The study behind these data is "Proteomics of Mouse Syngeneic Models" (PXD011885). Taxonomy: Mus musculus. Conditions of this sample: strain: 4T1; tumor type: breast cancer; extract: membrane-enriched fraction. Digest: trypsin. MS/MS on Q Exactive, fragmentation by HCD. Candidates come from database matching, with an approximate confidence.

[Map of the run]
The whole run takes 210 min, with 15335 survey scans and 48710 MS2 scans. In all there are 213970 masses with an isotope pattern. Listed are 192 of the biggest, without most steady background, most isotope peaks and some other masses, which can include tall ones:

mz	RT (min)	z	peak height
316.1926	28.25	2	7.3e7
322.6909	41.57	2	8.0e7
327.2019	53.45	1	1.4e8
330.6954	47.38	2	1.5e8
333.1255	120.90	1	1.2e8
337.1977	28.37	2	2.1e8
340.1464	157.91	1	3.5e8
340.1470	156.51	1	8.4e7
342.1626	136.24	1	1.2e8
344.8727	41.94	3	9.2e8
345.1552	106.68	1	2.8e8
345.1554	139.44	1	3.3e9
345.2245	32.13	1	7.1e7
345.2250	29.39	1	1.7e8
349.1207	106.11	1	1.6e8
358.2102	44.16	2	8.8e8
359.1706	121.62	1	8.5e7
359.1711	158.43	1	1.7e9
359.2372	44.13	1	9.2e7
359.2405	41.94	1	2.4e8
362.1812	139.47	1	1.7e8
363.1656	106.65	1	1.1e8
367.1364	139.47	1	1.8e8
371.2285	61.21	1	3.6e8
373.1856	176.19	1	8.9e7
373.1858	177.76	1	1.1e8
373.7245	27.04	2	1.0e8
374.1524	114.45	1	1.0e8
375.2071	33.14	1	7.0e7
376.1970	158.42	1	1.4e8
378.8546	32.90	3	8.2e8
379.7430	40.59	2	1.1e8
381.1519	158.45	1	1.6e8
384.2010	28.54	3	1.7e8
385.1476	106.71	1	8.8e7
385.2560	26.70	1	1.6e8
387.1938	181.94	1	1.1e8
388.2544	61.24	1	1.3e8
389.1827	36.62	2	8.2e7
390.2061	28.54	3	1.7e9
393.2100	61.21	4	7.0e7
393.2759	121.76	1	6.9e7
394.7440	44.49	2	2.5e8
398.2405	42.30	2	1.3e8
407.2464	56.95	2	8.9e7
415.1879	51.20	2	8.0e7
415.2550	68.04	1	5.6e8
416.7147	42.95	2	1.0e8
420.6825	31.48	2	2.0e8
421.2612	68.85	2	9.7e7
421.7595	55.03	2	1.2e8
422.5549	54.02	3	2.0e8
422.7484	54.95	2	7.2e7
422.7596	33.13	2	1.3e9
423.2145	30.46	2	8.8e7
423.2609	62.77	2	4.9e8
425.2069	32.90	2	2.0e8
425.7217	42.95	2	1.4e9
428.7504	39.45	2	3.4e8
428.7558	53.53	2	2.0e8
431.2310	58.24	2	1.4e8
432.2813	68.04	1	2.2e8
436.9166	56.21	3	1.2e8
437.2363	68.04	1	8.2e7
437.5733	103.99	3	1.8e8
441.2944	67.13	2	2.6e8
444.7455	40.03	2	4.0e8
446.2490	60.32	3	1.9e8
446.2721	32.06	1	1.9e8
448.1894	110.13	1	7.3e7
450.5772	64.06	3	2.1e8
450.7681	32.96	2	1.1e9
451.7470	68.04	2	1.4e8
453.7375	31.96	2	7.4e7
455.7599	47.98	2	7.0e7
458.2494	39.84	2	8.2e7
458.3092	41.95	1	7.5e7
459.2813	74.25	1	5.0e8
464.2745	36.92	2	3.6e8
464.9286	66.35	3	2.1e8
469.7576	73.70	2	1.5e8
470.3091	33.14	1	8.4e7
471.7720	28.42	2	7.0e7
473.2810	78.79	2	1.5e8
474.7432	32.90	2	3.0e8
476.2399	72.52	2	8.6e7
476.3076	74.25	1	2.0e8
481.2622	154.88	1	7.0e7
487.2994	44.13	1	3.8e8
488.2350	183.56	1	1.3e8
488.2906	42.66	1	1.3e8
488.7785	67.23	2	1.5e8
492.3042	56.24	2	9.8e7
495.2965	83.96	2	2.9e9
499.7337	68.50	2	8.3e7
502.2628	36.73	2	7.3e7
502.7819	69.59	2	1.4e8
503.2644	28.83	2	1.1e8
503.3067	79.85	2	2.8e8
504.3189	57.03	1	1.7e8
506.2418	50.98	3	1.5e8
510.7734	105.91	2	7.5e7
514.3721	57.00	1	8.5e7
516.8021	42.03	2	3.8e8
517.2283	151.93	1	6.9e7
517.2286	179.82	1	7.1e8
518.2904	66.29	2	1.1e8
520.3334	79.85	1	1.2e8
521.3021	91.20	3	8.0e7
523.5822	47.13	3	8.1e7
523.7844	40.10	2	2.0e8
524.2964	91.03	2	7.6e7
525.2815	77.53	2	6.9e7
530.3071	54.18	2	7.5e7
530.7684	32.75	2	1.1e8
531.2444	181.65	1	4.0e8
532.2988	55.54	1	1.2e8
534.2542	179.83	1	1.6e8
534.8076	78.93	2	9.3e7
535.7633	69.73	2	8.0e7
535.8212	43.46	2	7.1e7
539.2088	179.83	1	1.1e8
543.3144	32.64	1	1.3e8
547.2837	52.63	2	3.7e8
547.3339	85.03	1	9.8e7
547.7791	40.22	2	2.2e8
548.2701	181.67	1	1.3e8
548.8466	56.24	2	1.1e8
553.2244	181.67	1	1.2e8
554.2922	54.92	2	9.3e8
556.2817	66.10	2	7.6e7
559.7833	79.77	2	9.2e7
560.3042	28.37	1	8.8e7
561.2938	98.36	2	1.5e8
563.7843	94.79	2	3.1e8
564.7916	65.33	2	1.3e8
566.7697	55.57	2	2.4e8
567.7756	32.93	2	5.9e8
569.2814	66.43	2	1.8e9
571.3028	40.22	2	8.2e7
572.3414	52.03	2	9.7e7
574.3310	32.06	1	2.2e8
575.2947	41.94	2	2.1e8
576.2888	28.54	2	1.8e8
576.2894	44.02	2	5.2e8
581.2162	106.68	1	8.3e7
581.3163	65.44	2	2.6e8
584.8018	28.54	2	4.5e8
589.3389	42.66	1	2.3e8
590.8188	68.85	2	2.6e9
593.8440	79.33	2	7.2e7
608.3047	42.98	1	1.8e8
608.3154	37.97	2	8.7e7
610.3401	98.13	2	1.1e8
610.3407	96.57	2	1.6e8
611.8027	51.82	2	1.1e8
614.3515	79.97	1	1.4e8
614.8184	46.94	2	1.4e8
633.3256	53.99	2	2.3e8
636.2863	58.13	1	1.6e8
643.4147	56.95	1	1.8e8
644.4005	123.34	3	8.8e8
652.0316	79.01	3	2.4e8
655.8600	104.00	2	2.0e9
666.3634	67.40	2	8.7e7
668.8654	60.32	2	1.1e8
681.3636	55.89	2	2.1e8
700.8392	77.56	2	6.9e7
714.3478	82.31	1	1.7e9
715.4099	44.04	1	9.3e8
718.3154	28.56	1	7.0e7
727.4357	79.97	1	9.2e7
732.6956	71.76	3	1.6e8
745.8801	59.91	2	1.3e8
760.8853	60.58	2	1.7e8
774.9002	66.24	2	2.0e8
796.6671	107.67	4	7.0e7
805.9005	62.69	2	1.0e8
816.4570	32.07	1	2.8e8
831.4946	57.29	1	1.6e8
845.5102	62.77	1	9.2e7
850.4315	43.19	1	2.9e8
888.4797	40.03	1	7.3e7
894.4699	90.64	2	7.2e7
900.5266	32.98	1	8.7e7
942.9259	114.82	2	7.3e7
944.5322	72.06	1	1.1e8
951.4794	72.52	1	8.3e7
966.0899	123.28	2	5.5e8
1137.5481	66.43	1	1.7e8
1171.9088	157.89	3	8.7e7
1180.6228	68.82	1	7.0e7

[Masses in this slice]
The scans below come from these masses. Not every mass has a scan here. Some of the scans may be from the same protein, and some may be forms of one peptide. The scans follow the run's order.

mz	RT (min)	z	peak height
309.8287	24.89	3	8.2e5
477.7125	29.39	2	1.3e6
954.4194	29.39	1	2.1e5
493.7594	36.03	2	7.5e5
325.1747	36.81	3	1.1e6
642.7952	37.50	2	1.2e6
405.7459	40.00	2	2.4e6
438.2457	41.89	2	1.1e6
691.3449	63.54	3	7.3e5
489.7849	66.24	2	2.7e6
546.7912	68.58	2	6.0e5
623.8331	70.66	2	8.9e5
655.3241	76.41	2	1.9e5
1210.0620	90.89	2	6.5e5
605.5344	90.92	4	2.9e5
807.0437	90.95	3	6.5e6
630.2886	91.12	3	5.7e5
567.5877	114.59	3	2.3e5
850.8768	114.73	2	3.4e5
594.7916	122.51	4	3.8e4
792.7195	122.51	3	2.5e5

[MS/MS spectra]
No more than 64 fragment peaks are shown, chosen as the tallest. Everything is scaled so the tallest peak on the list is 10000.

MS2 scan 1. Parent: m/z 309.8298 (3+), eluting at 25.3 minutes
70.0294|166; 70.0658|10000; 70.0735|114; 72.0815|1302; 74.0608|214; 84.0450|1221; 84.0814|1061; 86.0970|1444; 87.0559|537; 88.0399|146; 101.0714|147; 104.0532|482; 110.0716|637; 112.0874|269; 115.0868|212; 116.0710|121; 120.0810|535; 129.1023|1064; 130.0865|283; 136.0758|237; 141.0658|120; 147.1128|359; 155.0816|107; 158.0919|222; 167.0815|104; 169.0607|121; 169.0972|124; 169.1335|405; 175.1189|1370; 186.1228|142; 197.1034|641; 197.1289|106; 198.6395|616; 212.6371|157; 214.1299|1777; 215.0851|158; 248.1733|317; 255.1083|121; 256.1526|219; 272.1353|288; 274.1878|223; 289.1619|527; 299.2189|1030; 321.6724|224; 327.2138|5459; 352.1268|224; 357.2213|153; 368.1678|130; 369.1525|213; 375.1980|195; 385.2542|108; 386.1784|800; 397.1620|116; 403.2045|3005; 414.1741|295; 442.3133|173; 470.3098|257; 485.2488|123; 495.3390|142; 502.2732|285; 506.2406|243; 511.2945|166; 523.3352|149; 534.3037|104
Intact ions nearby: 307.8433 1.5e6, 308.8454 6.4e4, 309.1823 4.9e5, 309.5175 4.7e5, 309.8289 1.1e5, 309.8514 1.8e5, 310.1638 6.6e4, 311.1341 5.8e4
Ions assigned:
mz,ion
72.0815,immonium V
74.0608,y1 2+
84.0450,immonium E-H2O
84.0814,immonium K-NH3
101.0714,immonium Q
104.0532,immonium M
110.0716,immonium H
129.1023,y1-H2O
130.0865,y1-NH3
147.1128,y1
169.0607,b2-H2O
256.1526,y4 2+
321.6724,y5 2+
511.2945,y4
Proposed sequence: EGVMHQVK
Certainty: leaning, 80%
Source protein: E3 ubiquitin-protein ligase TRIP12 (Trip12, G5E870), if the peptide is right

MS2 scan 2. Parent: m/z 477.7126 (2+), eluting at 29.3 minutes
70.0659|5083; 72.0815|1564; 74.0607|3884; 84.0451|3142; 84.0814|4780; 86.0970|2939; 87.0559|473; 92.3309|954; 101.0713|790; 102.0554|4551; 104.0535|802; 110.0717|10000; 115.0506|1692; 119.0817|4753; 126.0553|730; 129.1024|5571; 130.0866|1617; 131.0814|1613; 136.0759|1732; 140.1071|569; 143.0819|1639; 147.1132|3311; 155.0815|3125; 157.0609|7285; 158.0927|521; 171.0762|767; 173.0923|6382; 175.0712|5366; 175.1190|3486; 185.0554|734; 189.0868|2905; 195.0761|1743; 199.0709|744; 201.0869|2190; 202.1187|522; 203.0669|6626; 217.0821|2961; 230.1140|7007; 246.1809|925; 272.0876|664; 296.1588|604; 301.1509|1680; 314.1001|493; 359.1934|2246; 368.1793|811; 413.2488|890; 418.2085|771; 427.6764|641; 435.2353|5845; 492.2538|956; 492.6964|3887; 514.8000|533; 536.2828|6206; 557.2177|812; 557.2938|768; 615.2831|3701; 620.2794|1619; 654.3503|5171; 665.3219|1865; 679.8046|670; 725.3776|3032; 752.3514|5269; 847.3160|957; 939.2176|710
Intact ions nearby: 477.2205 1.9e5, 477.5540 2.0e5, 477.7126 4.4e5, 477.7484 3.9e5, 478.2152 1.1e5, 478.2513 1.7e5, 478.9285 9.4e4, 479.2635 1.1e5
Ions assigned:
mz,ion
70.0659,immonium P
74.0607,immonium T
84.0451,immonium E-H2O
102.0554,immonium E
136.0759,immonium Y
158.0927,y1-NH3
175.0712,a2
175.1190,y1
185.0554,b2-H2O
203.0669,b2
272.0876,b3-H2O
418.2085,y3-NH3
435.2353,y3
536.2828,y4
665.3219,y5
752.3514,y6
Proposed sequence: SDSETPYR
Certainty: confident, 99%
Source protein: Cox18 protein (Cox18, B7ZNW4)

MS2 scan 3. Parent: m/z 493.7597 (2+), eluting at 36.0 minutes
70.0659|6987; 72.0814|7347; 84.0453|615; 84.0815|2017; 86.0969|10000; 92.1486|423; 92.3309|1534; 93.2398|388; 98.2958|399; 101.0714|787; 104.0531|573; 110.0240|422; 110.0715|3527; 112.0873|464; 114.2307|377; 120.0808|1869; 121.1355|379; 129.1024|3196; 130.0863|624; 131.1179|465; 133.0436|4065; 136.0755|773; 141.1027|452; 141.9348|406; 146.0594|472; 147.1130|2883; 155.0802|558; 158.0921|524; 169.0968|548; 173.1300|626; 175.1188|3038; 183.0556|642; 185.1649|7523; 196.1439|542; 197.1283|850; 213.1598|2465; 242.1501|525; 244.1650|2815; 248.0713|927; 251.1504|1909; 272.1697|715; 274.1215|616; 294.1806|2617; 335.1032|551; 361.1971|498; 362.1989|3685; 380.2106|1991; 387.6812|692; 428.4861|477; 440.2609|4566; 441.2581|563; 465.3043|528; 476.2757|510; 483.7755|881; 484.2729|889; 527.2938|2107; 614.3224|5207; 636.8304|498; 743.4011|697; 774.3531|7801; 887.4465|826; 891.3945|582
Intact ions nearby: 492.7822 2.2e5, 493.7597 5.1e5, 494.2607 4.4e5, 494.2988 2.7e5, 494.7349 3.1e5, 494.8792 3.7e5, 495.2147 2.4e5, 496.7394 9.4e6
Ions assigned:
mz,ion
70.0659,immonium P
72.0814,immonium V
86.0969,immonium L/I
112.0873,immonium R-NH3
133.0436,immonium C(cam)
141.1027,int PA-CO
158.0921,y1-NH3
169.0968,int PA
175.1188,y1
185.1649,a2
213.1598,b2
248.0713,int C[+57.0215]S
272.1697,y2
274.1215,int LC[+57.0215]
335.1032,int C[+57.0215]SS
387.6812,y7 2+
440.2609,y4
527.2938,y5
614.3224,y6
774.3531,y7
887.4465,y8
Proposed sequence: VLC[+57.0215]SSPAPR
Certainty: confident, 99%
Source protein: Palmitoyltransferase ZDHHC5 (Zdhhc5, Q8VDZ4)

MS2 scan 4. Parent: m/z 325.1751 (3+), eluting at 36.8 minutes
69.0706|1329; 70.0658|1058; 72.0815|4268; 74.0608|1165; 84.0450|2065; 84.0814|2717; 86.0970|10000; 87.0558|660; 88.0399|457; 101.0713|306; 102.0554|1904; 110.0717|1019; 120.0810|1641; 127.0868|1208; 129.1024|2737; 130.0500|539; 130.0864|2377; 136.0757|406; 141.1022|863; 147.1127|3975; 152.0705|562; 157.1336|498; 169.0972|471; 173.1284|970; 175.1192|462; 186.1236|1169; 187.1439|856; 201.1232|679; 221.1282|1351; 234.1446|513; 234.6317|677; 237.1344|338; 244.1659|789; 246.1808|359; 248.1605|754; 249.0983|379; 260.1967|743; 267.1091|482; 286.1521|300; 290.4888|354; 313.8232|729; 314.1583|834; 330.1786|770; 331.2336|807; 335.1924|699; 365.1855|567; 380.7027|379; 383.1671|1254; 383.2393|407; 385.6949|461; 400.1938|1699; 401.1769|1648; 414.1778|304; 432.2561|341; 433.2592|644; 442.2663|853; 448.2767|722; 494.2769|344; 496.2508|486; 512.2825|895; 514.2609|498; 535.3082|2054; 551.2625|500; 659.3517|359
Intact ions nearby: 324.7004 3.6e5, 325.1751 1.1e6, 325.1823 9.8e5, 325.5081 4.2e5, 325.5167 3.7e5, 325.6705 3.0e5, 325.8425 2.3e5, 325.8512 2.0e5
Ions assigned:
mz,ion
72.0815,immonium V
74.0608,y1 2+
84.0450,immonium E-H2O
84.0814,immonium K-NH3
87.0558,a1
102.0554,immonium E
110.0717,immonium H
120.0810,immonium F
129.1024,y1-H2O
130.0864,y1-NH3
147.1127,y1
186.1236,a2
246.1808,y2
330.1786,y5 2+
380.7027,y6 2+
383.2393,y3
414.1778,int FEH
494.2769,y4-H2O
512.2825,y4
659.3517,y5
Proposed sequence: NVTFEHVK
Certainty: confident, 99%
Source protein: ATP-dependent zinc metalloprotease YME1L1 (Yme1l1, O88967)

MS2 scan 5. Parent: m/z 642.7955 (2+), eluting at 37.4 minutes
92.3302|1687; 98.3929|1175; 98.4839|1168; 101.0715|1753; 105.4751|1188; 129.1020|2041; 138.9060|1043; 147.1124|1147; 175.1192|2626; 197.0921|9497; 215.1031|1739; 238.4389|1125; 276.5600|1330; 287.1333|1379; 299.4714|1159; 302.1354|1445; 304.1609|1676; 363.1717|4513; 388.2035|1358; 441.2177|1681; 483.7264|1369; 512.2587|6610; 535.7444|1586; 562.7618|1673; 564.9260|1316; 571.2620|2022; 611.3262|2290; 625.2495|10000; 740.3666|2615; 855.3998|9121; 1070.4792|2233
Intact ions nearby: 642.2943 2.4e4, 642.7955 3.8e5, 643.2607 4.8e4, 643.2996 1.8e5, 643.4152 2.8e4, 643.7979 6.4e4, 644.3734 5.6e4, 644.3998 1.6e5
Ions assigned:
mz,ion
101.0715,immonium Q
175.1192,y1
197.0921,b2-H2O
215.1031,b2
287.1333,y2-NH3
302.1354,b3
304.1609,y2
441.2177,y3
483.7264,y8-NH3 2+
512.2587,y4
535.7444,y9 2+
562.7618,y10-NH3 2+
571.2620,y10 2+
611.3262,y5
740.3666,y6
855.3998,y7
1070.4792,y9
Proposed sequence: [+42.0106]-TASQDEVAHER
Certainty: confident, 99%
Source protein: C-type lectin domain family 2, member f (Clec2f, F5CSM8)

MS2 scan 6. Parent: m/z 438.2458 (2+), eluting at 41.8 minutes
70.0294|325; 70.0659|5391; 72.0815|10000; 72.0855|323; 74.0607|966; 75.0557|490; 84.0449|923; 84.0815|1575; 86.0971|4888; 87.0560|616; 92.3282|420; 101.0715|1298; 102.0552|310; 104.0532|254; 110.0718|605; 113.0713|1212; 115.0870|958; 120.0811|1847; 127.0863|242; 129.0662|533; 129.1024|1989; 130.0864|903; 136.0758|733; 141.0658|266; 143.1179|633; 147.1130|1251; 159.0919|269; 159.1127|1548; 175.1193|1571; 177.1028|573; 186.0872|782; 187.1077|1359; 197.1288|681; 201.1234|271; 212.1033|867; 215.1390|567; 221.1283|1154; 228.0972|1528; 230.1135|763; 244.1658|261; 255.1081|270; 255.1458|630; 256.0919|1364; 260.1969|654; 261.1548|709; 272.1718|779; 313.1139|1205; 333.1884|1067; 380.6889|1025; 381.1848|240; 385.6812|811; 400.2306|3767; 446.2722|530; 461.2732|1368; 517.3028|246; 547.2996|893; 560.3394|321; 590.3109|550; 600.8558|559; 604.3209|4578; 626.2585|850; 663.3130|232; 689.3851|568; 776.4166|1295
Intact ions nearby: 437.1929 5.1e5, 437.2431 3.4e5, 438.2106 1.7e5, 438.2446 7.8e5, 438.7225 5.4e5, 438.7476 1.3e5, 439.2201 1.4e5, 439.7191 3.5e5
Ions assigned:
mz,ion
72.0815,immonium V
84.0449,immonium E-H2O
84.0815,immonium K-NH3
86.0971,immonium L/I
87.0560,immonium N
102.0552,immonium E
129.1024,y1-H2O
130.0864,y1-NH3
147.1130,y1
159.1127,a2
187.1077,b2
260.1969,y2
461.2732,y4
590.3109,y5
689.3851,y6
776.4166,y7
Proposed sequence: VSVENSLK
Certainty: confident, 99%
Source protein: Lysine-rich nucleolar protein 1 (Knop1, Q9Z2Q2)

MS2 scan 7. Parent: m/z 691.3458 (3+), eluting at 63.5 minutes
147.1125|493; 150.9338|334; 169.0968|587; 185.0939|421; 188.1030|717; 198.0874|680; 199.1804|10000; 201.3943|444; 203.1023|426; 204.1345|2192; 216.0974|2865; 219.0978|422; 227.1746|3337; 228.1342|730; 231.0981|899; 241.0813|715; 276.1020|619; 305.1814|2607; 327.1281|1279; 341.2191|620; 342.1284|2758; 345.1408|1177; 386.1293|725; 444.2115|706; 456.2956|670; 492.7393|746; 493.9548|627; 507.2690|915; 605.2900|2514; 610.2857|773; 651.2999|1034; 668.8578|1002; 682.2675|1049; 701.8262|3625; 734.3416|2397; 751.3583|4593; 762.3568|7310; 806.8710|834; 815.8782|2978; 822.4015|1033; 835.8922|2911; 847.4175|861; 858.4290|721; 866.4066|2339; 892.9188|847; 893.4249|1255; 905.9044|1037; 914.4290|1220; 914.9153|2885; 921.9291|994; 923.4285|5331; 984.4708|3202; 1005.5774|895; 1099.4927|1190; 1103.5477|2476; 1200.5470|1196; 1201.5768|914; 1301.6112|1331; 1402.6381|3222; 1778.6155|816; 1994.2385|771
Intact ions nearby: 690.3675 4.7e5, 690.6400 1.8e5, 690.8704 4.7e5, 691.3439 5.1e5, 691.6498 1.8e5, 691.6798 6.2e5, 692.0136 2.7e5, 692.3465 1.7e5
Ions assigned:
mz,ion
147.1125,y1
188.1030,int NT-CO
198.0874,int NT-H2O
199.1804,a2
203.1023,int TT
204.1345,y2
216.0974,int NT
227.1746,b2
228.1342,int LN
231.0981,int TE
305.1814,y3
327.1281,int NTE-H2O
341.2191,b3
345.1408,int NTE
444.2115,int NTEV
492.7393,y9 2+
605.2900,y6
651.2999,y12 2+
701.8262,y13 2+
734.3416,y7
751.3583,y14 2+
806.8710,y15-H2O 2+
815.8782,y15 2+
847.4175,y8
866.4066,y16 2+
914.4290,y17-H2O 2+
914.9153,y17-NH3 2+
923.4285,y17 2+
984.4708,y9
1099.4927,y10
1200.5470,y11
1301.6112,y12
1402.6381,y13
Proposed sequence: LLNTEVTTTDHLENGETGK
Certainty: confident, 99%
Source protein: C-type lectin domain family 2, member f (Clec2f, F5CSM8)

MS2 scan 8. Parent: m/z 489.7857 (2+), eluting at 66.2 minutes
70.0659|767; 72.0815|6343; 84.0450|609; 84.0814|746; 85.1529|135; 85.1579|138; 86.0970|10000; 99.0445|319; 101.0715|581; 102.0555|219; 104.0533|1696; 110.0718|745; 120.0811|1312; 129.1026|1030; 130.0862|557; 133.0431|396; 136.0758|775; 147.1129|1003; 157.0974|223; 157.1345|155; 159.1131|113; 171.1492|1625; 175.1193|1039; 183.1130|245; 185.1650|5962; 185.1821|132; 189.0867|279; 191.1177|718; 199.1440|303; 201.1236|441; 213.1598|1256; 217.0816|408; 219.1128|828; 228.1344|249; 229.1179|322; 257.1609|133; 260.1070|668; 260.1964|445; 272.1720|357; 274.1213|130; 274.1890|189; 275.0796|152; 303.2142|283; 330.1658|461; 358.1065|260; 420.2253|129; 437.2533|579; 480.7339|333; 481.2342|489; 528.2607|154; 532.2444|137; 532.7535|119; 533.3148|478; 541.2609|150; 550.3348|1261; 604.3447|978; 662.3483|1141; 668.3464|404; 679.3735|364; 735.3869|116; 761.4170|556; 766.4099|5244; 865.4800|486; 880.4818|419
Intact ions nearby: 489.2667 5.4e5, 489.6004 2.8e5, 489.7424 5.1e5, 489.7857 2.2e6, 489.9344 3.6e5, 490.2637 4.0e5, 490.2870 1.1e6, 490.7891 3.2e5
Ions assigned:
mz,ion
72.0815,immonium V
84.0450,immonium E-H2O
86.0970,immonium L/I
102.0555,immonium E
136.0758,immonium Y
175.1193,y1
185.1650,a2
189.0867,int SE-CO
213.1598,b2
217.0816,int SE
257.1609,y2-NH3
274.1890,y2
330.1658,int SEL
420.2253,y3-NH3
437.2533,y3
533.3148,y4-NH3
550.3348,y4
662.3483,y5-NH3
679.3735,y5
766.4099,y6
865.4800,y7
Proposed sequence: LVSELYVR
Certainty: confident, 99%
Source protein: Cox18 protein (Cox18, B7ZNW4)

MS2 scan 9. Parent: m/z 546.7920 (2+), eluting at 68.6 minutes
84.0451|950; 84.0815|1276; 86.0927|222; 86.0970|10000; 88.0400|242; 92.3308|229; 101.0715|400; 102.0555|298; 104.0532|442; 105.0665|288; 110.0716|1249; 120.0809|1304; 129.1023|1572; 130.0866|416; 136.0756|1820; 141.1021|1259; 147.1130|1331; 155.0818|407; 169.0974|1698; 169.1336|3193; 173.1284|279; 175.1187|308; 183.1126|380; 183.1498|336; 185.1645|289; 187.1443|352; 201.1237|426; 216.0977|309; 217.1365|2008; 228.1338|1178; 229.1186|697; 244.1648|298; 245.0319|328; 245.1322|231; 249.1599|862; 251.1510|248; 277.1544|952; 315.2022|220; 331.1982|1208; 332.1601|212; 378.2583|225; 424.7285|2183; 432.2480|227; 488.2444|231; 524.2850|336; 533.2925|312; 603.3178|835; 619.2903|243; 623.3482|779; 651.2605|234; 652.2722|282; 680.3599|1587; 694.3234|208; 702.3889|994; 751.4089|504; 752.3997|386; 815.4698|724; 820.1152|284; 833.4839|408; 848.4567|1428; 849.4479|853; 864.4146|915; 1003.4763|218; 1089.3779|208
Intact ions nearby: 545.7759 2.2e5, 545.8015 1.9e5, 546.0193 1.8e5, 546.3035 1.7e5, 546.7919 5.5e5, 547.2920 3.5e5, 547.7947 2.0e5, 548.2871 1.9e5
Ions assigned:
mz,ion
84.0815,immonium K-NH3
86.0970,immonium L/I
104.0532,immonium M
120.0809,immonium F
129.1023,y1-H2O
130.0866,y1-NH3
141.1021,int PA-CO
147.1130,y1
169.0974,int PA
217.1365,a2
245.1322,b2
331.1982,y3
424.7285,y8 2+
432.2480,y4
533.2925,y5
680.3599,y6
751.4089,y7
848.4567,y8
Proposed sequence: LMPAFTTPSK
Certainty: confident, 99%
Source protein: Endoplasmic reticulum mannosyl-oligosaccharide 1,2-alpha-mannosidase (Man1b1, A2AJ15)

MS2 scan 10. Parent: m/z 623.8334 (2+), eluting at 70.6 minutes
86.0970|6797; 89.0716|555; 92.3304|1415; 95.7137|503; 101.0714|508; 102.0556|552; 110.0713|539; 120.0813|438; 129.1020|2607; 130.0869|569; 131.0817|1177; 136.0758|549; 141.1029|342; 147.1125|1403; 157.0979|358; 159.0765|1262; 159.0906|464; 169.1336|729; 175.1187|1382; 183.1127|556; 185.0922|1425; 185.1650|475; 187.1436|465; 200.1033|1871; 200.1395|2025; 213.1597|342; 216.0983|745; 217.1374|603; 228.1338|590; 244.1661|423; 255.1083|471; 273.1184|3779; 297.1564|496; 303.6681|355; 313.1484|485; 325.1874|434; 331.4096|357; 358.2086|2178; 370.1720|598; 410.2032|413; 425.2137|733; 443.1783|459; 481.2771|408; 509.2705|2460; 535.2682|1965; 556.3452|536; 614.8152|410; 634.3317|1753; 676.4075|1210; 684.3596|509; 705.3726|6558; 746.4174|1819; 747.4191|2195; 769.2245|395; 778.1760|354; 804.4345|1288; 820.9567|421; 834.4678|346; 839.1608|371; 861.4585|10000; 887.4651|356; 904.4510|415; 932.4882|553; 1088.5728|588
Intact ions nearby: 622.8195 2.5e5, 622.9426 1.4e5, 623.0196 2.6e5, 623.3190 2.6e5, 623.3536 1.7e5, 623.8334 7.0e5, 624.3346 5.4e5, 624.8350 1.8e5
Ions assigned:
mz,ion
86.0970,immonium L/I
129.1020,int GV-CO
131.0817,a2
157.0979,int GV
159.0765,b2
175.1187,y1
216.0983,b3
228.1338,int GGI
255.1083,b4-H2O
273.1184,b4
425.2137,b6-H2O
535.2682,y4
614.8152,precursor-H2O 2+
634.3317,y5
705.3726,y6
804.4345,y7
861.4585,y8
1088.5728,y11
Proposed sequence: SAGGIGVAVSC[+57.0215]IR
Certainty: confident, 99%
Source protein: Ribonucleoside-diphosphate reductase large subunit (Rrm1, P07742)

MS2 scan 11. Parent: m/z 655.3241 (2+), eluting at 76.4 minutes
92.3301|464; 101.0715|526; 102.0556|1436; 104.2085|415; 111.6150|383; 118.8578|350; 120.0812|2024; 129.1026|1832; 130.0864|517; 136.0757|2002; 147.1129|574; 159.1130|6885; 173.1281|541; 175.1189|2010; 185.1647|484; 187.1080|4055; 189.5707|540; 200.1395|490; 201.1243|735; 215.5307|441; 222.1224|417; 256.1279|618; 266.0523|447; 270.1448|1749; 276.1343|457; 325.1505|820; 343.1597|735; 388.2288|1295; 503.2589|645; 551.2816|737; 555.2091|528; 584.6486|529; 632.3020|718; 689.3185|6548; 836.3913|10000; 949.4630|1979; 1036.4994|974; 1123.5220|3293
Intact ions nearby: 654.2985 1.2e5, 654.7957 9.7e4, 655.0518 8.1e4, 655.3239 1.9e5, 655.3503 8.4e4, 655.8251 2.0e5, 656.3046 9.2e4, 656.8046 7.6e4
Ions assigned:
mz,ion
102.0556,immonium E
120.0812,immonium F
159.1130,a2
173.1281,int SL-CO
175.1189,y1
187.1080,b2
201.1243,int SL
256.1279,b3-H2O
343.1597,b4-H2O
388.2288,y3
503.2589,y4
632.3020,y5
689.3185,y6
836.3913,y7
949.4630,y8
1036.4994,y9
1123.5220,y10
Proposed sequence: SVSSLFGEDNVR
Certainty: confident, 99%
Source protein: BRI3-binding protein (Bri3bp, Q8BXV2)

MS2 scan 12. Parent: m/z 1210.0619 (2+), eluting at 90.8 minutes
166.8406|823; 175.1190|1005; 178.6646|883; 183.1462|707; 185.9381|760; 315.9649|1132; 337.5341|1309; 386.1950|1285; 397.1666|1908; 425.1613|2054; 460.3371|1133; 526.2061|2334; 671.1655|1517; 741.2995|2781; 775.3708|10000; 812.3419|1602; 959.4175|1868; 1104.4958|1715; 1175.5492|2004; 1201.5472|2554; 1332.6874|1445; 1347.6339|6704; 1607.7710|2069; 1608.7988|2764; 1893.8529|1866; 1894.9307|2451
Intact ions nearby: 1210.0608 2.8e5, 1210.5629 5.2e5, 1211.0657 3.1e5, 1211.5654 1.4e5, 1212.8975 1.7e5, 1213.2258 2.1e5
Ions assigned:
mz,ion
175.1190,y1
397.1666,a3
425.1613,b3
526.2061,b4
741.2995,b6
775.3708,y6
812.3419,b7
959.4175,b8
1104.4958,y10
1175.5492,y11
1201.5472,precursor-NH3 2+
1347.6339,y13
1607.7710,y15
Proposed sequence: [+42.0106]-MNHTSQAFITAASGGQPPNYER
Certainty: fairly confident, 90%
Source protein: Interferon-induced transmembrane protein 3 (Ifitm3, Q9CQW9)

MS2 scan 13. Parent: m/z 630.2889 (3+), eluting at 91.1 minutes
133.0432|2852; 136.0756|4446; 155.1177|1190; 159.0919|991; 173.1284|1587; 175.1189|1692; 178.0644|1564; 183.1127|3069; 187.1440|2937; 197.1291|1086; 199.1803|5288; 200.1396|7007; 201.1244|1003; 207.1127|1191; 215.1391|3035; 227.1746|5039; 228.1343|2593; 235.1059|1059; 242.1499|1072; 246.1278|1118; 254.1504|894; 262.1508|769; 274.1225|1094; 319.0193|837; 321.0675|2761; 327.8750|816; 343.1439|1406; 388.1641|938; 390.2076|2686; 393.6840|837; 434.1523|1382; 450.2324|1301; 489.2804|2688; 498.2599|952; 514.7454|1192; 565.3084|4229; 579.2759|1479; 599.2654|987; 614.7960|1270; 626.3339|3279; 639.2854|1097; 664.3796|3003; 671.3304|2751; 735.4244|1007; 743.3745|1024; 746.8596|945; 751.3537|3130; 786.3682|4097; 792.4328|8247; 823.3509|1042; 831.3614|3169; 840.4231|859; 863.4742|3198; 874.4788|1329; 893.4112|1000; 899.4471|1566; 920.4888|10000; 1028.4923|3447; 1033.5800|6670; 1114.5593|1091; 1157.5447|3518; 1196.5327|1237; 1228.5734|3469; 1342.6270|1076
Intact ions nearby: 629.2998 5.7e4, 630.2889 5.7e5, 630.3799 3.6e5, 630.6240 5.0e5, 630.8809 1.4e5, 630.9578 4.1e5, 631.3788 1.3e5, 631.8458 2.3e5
Ions assigned:
mz,ion
133.0432,immonium C(cam)
175.1189,y1
200.1396,a2
228.1343,b2
262.1508,y2
388.1641,b3
390.2076,y3
393.6840,y6 2+
434.1523,int LC[+57.0215]C[+57.0215]
450.2324,y7 2+
489.2804,y4
514.7454,y8 2+
579.2759,y9 2+
614.7960,y10 2+
626.3339,y5
671.3304,y11 2+
751.3537,y12 2+
786.3682,y6
831.3614,y13 2+
899.4471,y7
1028.4923,y8
1157.5447,y9
1228.5734,y10
Proposed sequence: NLC[+57.0215]C[+57.0215]LAEELC[+57.0215]HVQSR
Certainty: confident, 99%
Source protein: Stimulator of interferon genes protein (Sting1, Q3TBT3)
Further peaks fit a co-eluting peptide: LLLGAGAVAYGVR/2 at m/z 630.38, with b2 227.1746, y5 565.3084, y6 664.3796, y8 792.4328, y9 863.4742, y10 920.4888, y11 1033.5800

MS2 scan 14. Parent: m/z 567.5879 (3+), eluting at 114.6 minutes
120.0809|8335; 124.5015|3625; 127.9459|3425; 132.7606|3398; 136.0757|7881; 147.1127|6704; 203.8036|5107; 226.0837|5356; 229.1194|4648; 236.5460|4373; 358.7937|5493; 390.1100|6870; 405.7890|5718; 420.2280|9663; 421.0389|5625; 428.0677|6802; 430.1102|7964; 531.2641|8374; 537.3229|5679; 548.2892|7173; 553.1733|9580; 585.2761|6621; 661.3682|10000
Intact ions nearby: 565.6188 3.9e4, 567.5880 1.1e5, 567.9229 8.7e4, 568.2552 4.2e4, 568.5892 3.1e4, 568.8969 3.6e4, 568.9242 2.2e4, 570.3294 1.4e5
Ions assigned:
mz,ion
136.0757,immonium Y
147.1127,y1
390.1100,b3
420.2280,y3
531.2641,y4-NH3
548.2892,y4
553.1733,b4
661.3682,y5
Proposed sequence: C[+57.0215]DNYMENLLQC[+57.0215]IK
Certainty: confident, 99%
Source protein: Proline dehydrogenase 1, mitochondrial (Prodh, Q9WU79)

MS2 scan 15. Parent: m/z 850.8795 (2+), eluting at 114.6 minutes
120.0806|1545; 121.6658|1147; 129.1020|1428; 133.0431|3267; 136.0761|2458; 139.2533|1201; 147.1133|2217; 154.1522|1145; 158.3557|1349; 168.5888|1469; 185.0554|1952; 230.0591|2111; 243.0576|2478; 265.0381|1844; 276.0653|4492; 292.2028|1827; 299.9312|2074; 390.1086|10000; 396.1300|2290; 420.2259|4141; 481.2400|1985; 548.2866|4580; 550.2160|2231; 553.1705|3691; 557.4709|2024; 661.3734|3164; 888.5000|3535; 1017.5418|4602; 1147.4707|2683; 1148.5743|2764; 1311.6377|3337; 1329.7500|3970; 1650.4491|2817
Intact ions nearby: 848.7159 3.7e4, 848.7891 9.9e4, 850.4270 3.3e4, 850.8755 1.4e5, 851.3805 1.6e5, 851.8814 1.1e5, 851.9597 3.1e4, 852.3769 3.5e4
Same neutral mass as scan 14, at another charge and at about the same time. Shared peaks include that scan's b3, b4, y1, y3, y4 and y5.
Ions assigned:
mz,ion
129.1020,y1-H2O
133.0431,a1
136.0761,immonium Y
147.1133,y1
276.0653,b2
390.1086,b3
420.2259,y3
548.2866,y4
553.1705,b4
661.3734,y5
888.5000,y7
1017.5418,y8
1148.5743,y9
1311.6377,y10
Proposed sequence: C[+57.0215]DNYMENLLQC[+57.0215]IK
Certainty: confident, 99%
Source protein: Proline dehydrogenase 1, mitochondrial (Prodh, Q9WU79)

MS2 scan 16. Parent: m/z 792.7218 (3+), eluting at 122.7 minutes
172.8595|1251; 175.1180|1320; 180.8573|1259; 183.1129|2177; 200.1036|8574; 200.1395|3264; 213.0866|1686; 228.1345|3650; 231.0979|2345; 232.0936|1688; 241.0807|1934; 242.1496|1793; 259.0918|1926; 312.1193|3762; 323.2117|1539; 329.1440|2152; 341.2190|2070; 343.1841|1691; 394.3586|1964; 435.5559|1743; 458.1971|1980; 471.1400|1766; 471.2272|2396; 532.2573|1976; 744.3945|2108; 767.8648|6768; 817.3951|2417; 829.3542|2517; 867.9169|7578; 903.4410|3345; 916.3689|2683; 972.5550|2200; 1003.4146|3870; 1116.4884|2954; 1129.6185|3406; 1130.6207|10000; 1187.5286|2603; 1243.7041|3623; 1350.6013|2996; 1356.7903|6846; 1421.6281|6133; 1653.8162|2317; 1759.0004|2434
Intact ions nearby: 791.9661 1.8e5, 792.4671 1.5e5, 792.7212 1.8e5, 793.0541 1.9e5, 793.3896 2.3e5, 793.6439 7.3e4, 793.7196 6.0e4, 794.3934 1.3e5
Ions assigned:
mz,ion
175.1180,y1
200.1036,int AQ
231.0979,a2
241.0807,b2-H2O
242.1496,int QL
259.0918,b2
312.1193,b3-H2O
329.1440,int EAQ
458.1971,b4
532.2573,y4
767.8648,y13 2+
817.3951,y14 2+
829.3542,y6
867.9169,y15 2+
903.4410,y16 2+
916.3689,y7
1003.4146,y8
1116.4884,y9
1187.5286,y10
1350.6013,y11
1421.6281,y12
Proposed sequence: EEAQLATVLAYALSSHC[+57.0215]PEMR
Certainty: confident, 99%
Source protein: Beta-1,4-glucuronyltransferase 1 (B4gat1, Q8BWP8)

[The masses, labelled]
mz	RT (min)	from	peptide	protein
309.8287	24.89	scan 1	EGVMHQVK (uncertain)	Trip12, if the peptide is right
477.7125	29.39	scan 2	SDSETPYR	Cox18
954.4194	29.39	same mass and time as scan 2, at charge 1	SDSETPYR	Cox18
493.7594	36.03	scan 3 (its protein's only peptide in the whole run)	VLC[+57.0215]SSPAPR	Zdhhc5 (rests on one peptide)
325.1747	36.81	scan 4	NVTFEHVK	Yme1l1
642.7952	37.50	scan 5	[+42.0106]-TASQDEVAHER	Clec2f
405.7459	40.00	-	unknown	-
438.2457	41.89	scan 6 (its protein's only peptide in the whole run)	VSVENSLK	Knop1 (rests on one peptide)
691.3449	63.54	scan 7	LLNTEVTTTDHLENGETGK	Clec2f
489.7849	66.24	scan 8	LVSELYVR	Cox18
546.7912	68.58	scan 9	LMPAFTTPSK	Man1b1
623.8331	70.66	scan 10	SAGGIGVAVSC[+57.0215]IR	Rrm1
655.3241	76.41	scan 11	SVSSLFGEDNVR	Bri3bp
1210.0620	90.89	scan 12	[+42.0106]-MNHTSQAFITAASGGQPPNYER	Ifitm3
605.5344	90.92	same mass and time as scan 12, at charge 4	[+42.0106]-MNHTSQAFITAASGGQPPNYER	Ifitm3
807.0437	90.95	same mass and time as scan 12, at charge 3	[+42.0106]-MNHTSQAFITAASGGQPPNYER	Ifitm3
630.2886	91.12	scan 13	NLC[+57.0215]C[+57.0215]LAEELC[+57.0215]HVQSR	Sting1
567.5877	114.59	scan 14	C[+57.0215]DNYMENLLQC[+57.0215]IK	Prodh
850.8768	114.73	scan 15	C[+57.0215]DNYMENLLQC[+57.0215]IK	Prodh
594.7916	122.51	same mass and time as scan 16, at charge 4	EEAQLATVLAYALSSHC[+57.0215]PEMR	B4gat1
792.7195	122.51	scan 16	EEAQLATVLAYALSSHC[+57.0215]PEMR	B4gat1

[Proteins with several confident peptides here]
- Scans 2 and 8: 2 peptides of Cox18 protein (Cox18, B7ZNW4). These scans cover residues 152-159 and 310-317 of its 332 residues.
- Scans 5 and 7: 2 peptides of C-type lectin domain family 2, member f (Clec2f, F5CSM8). These scans cover residues 2-31 of its 208 residues.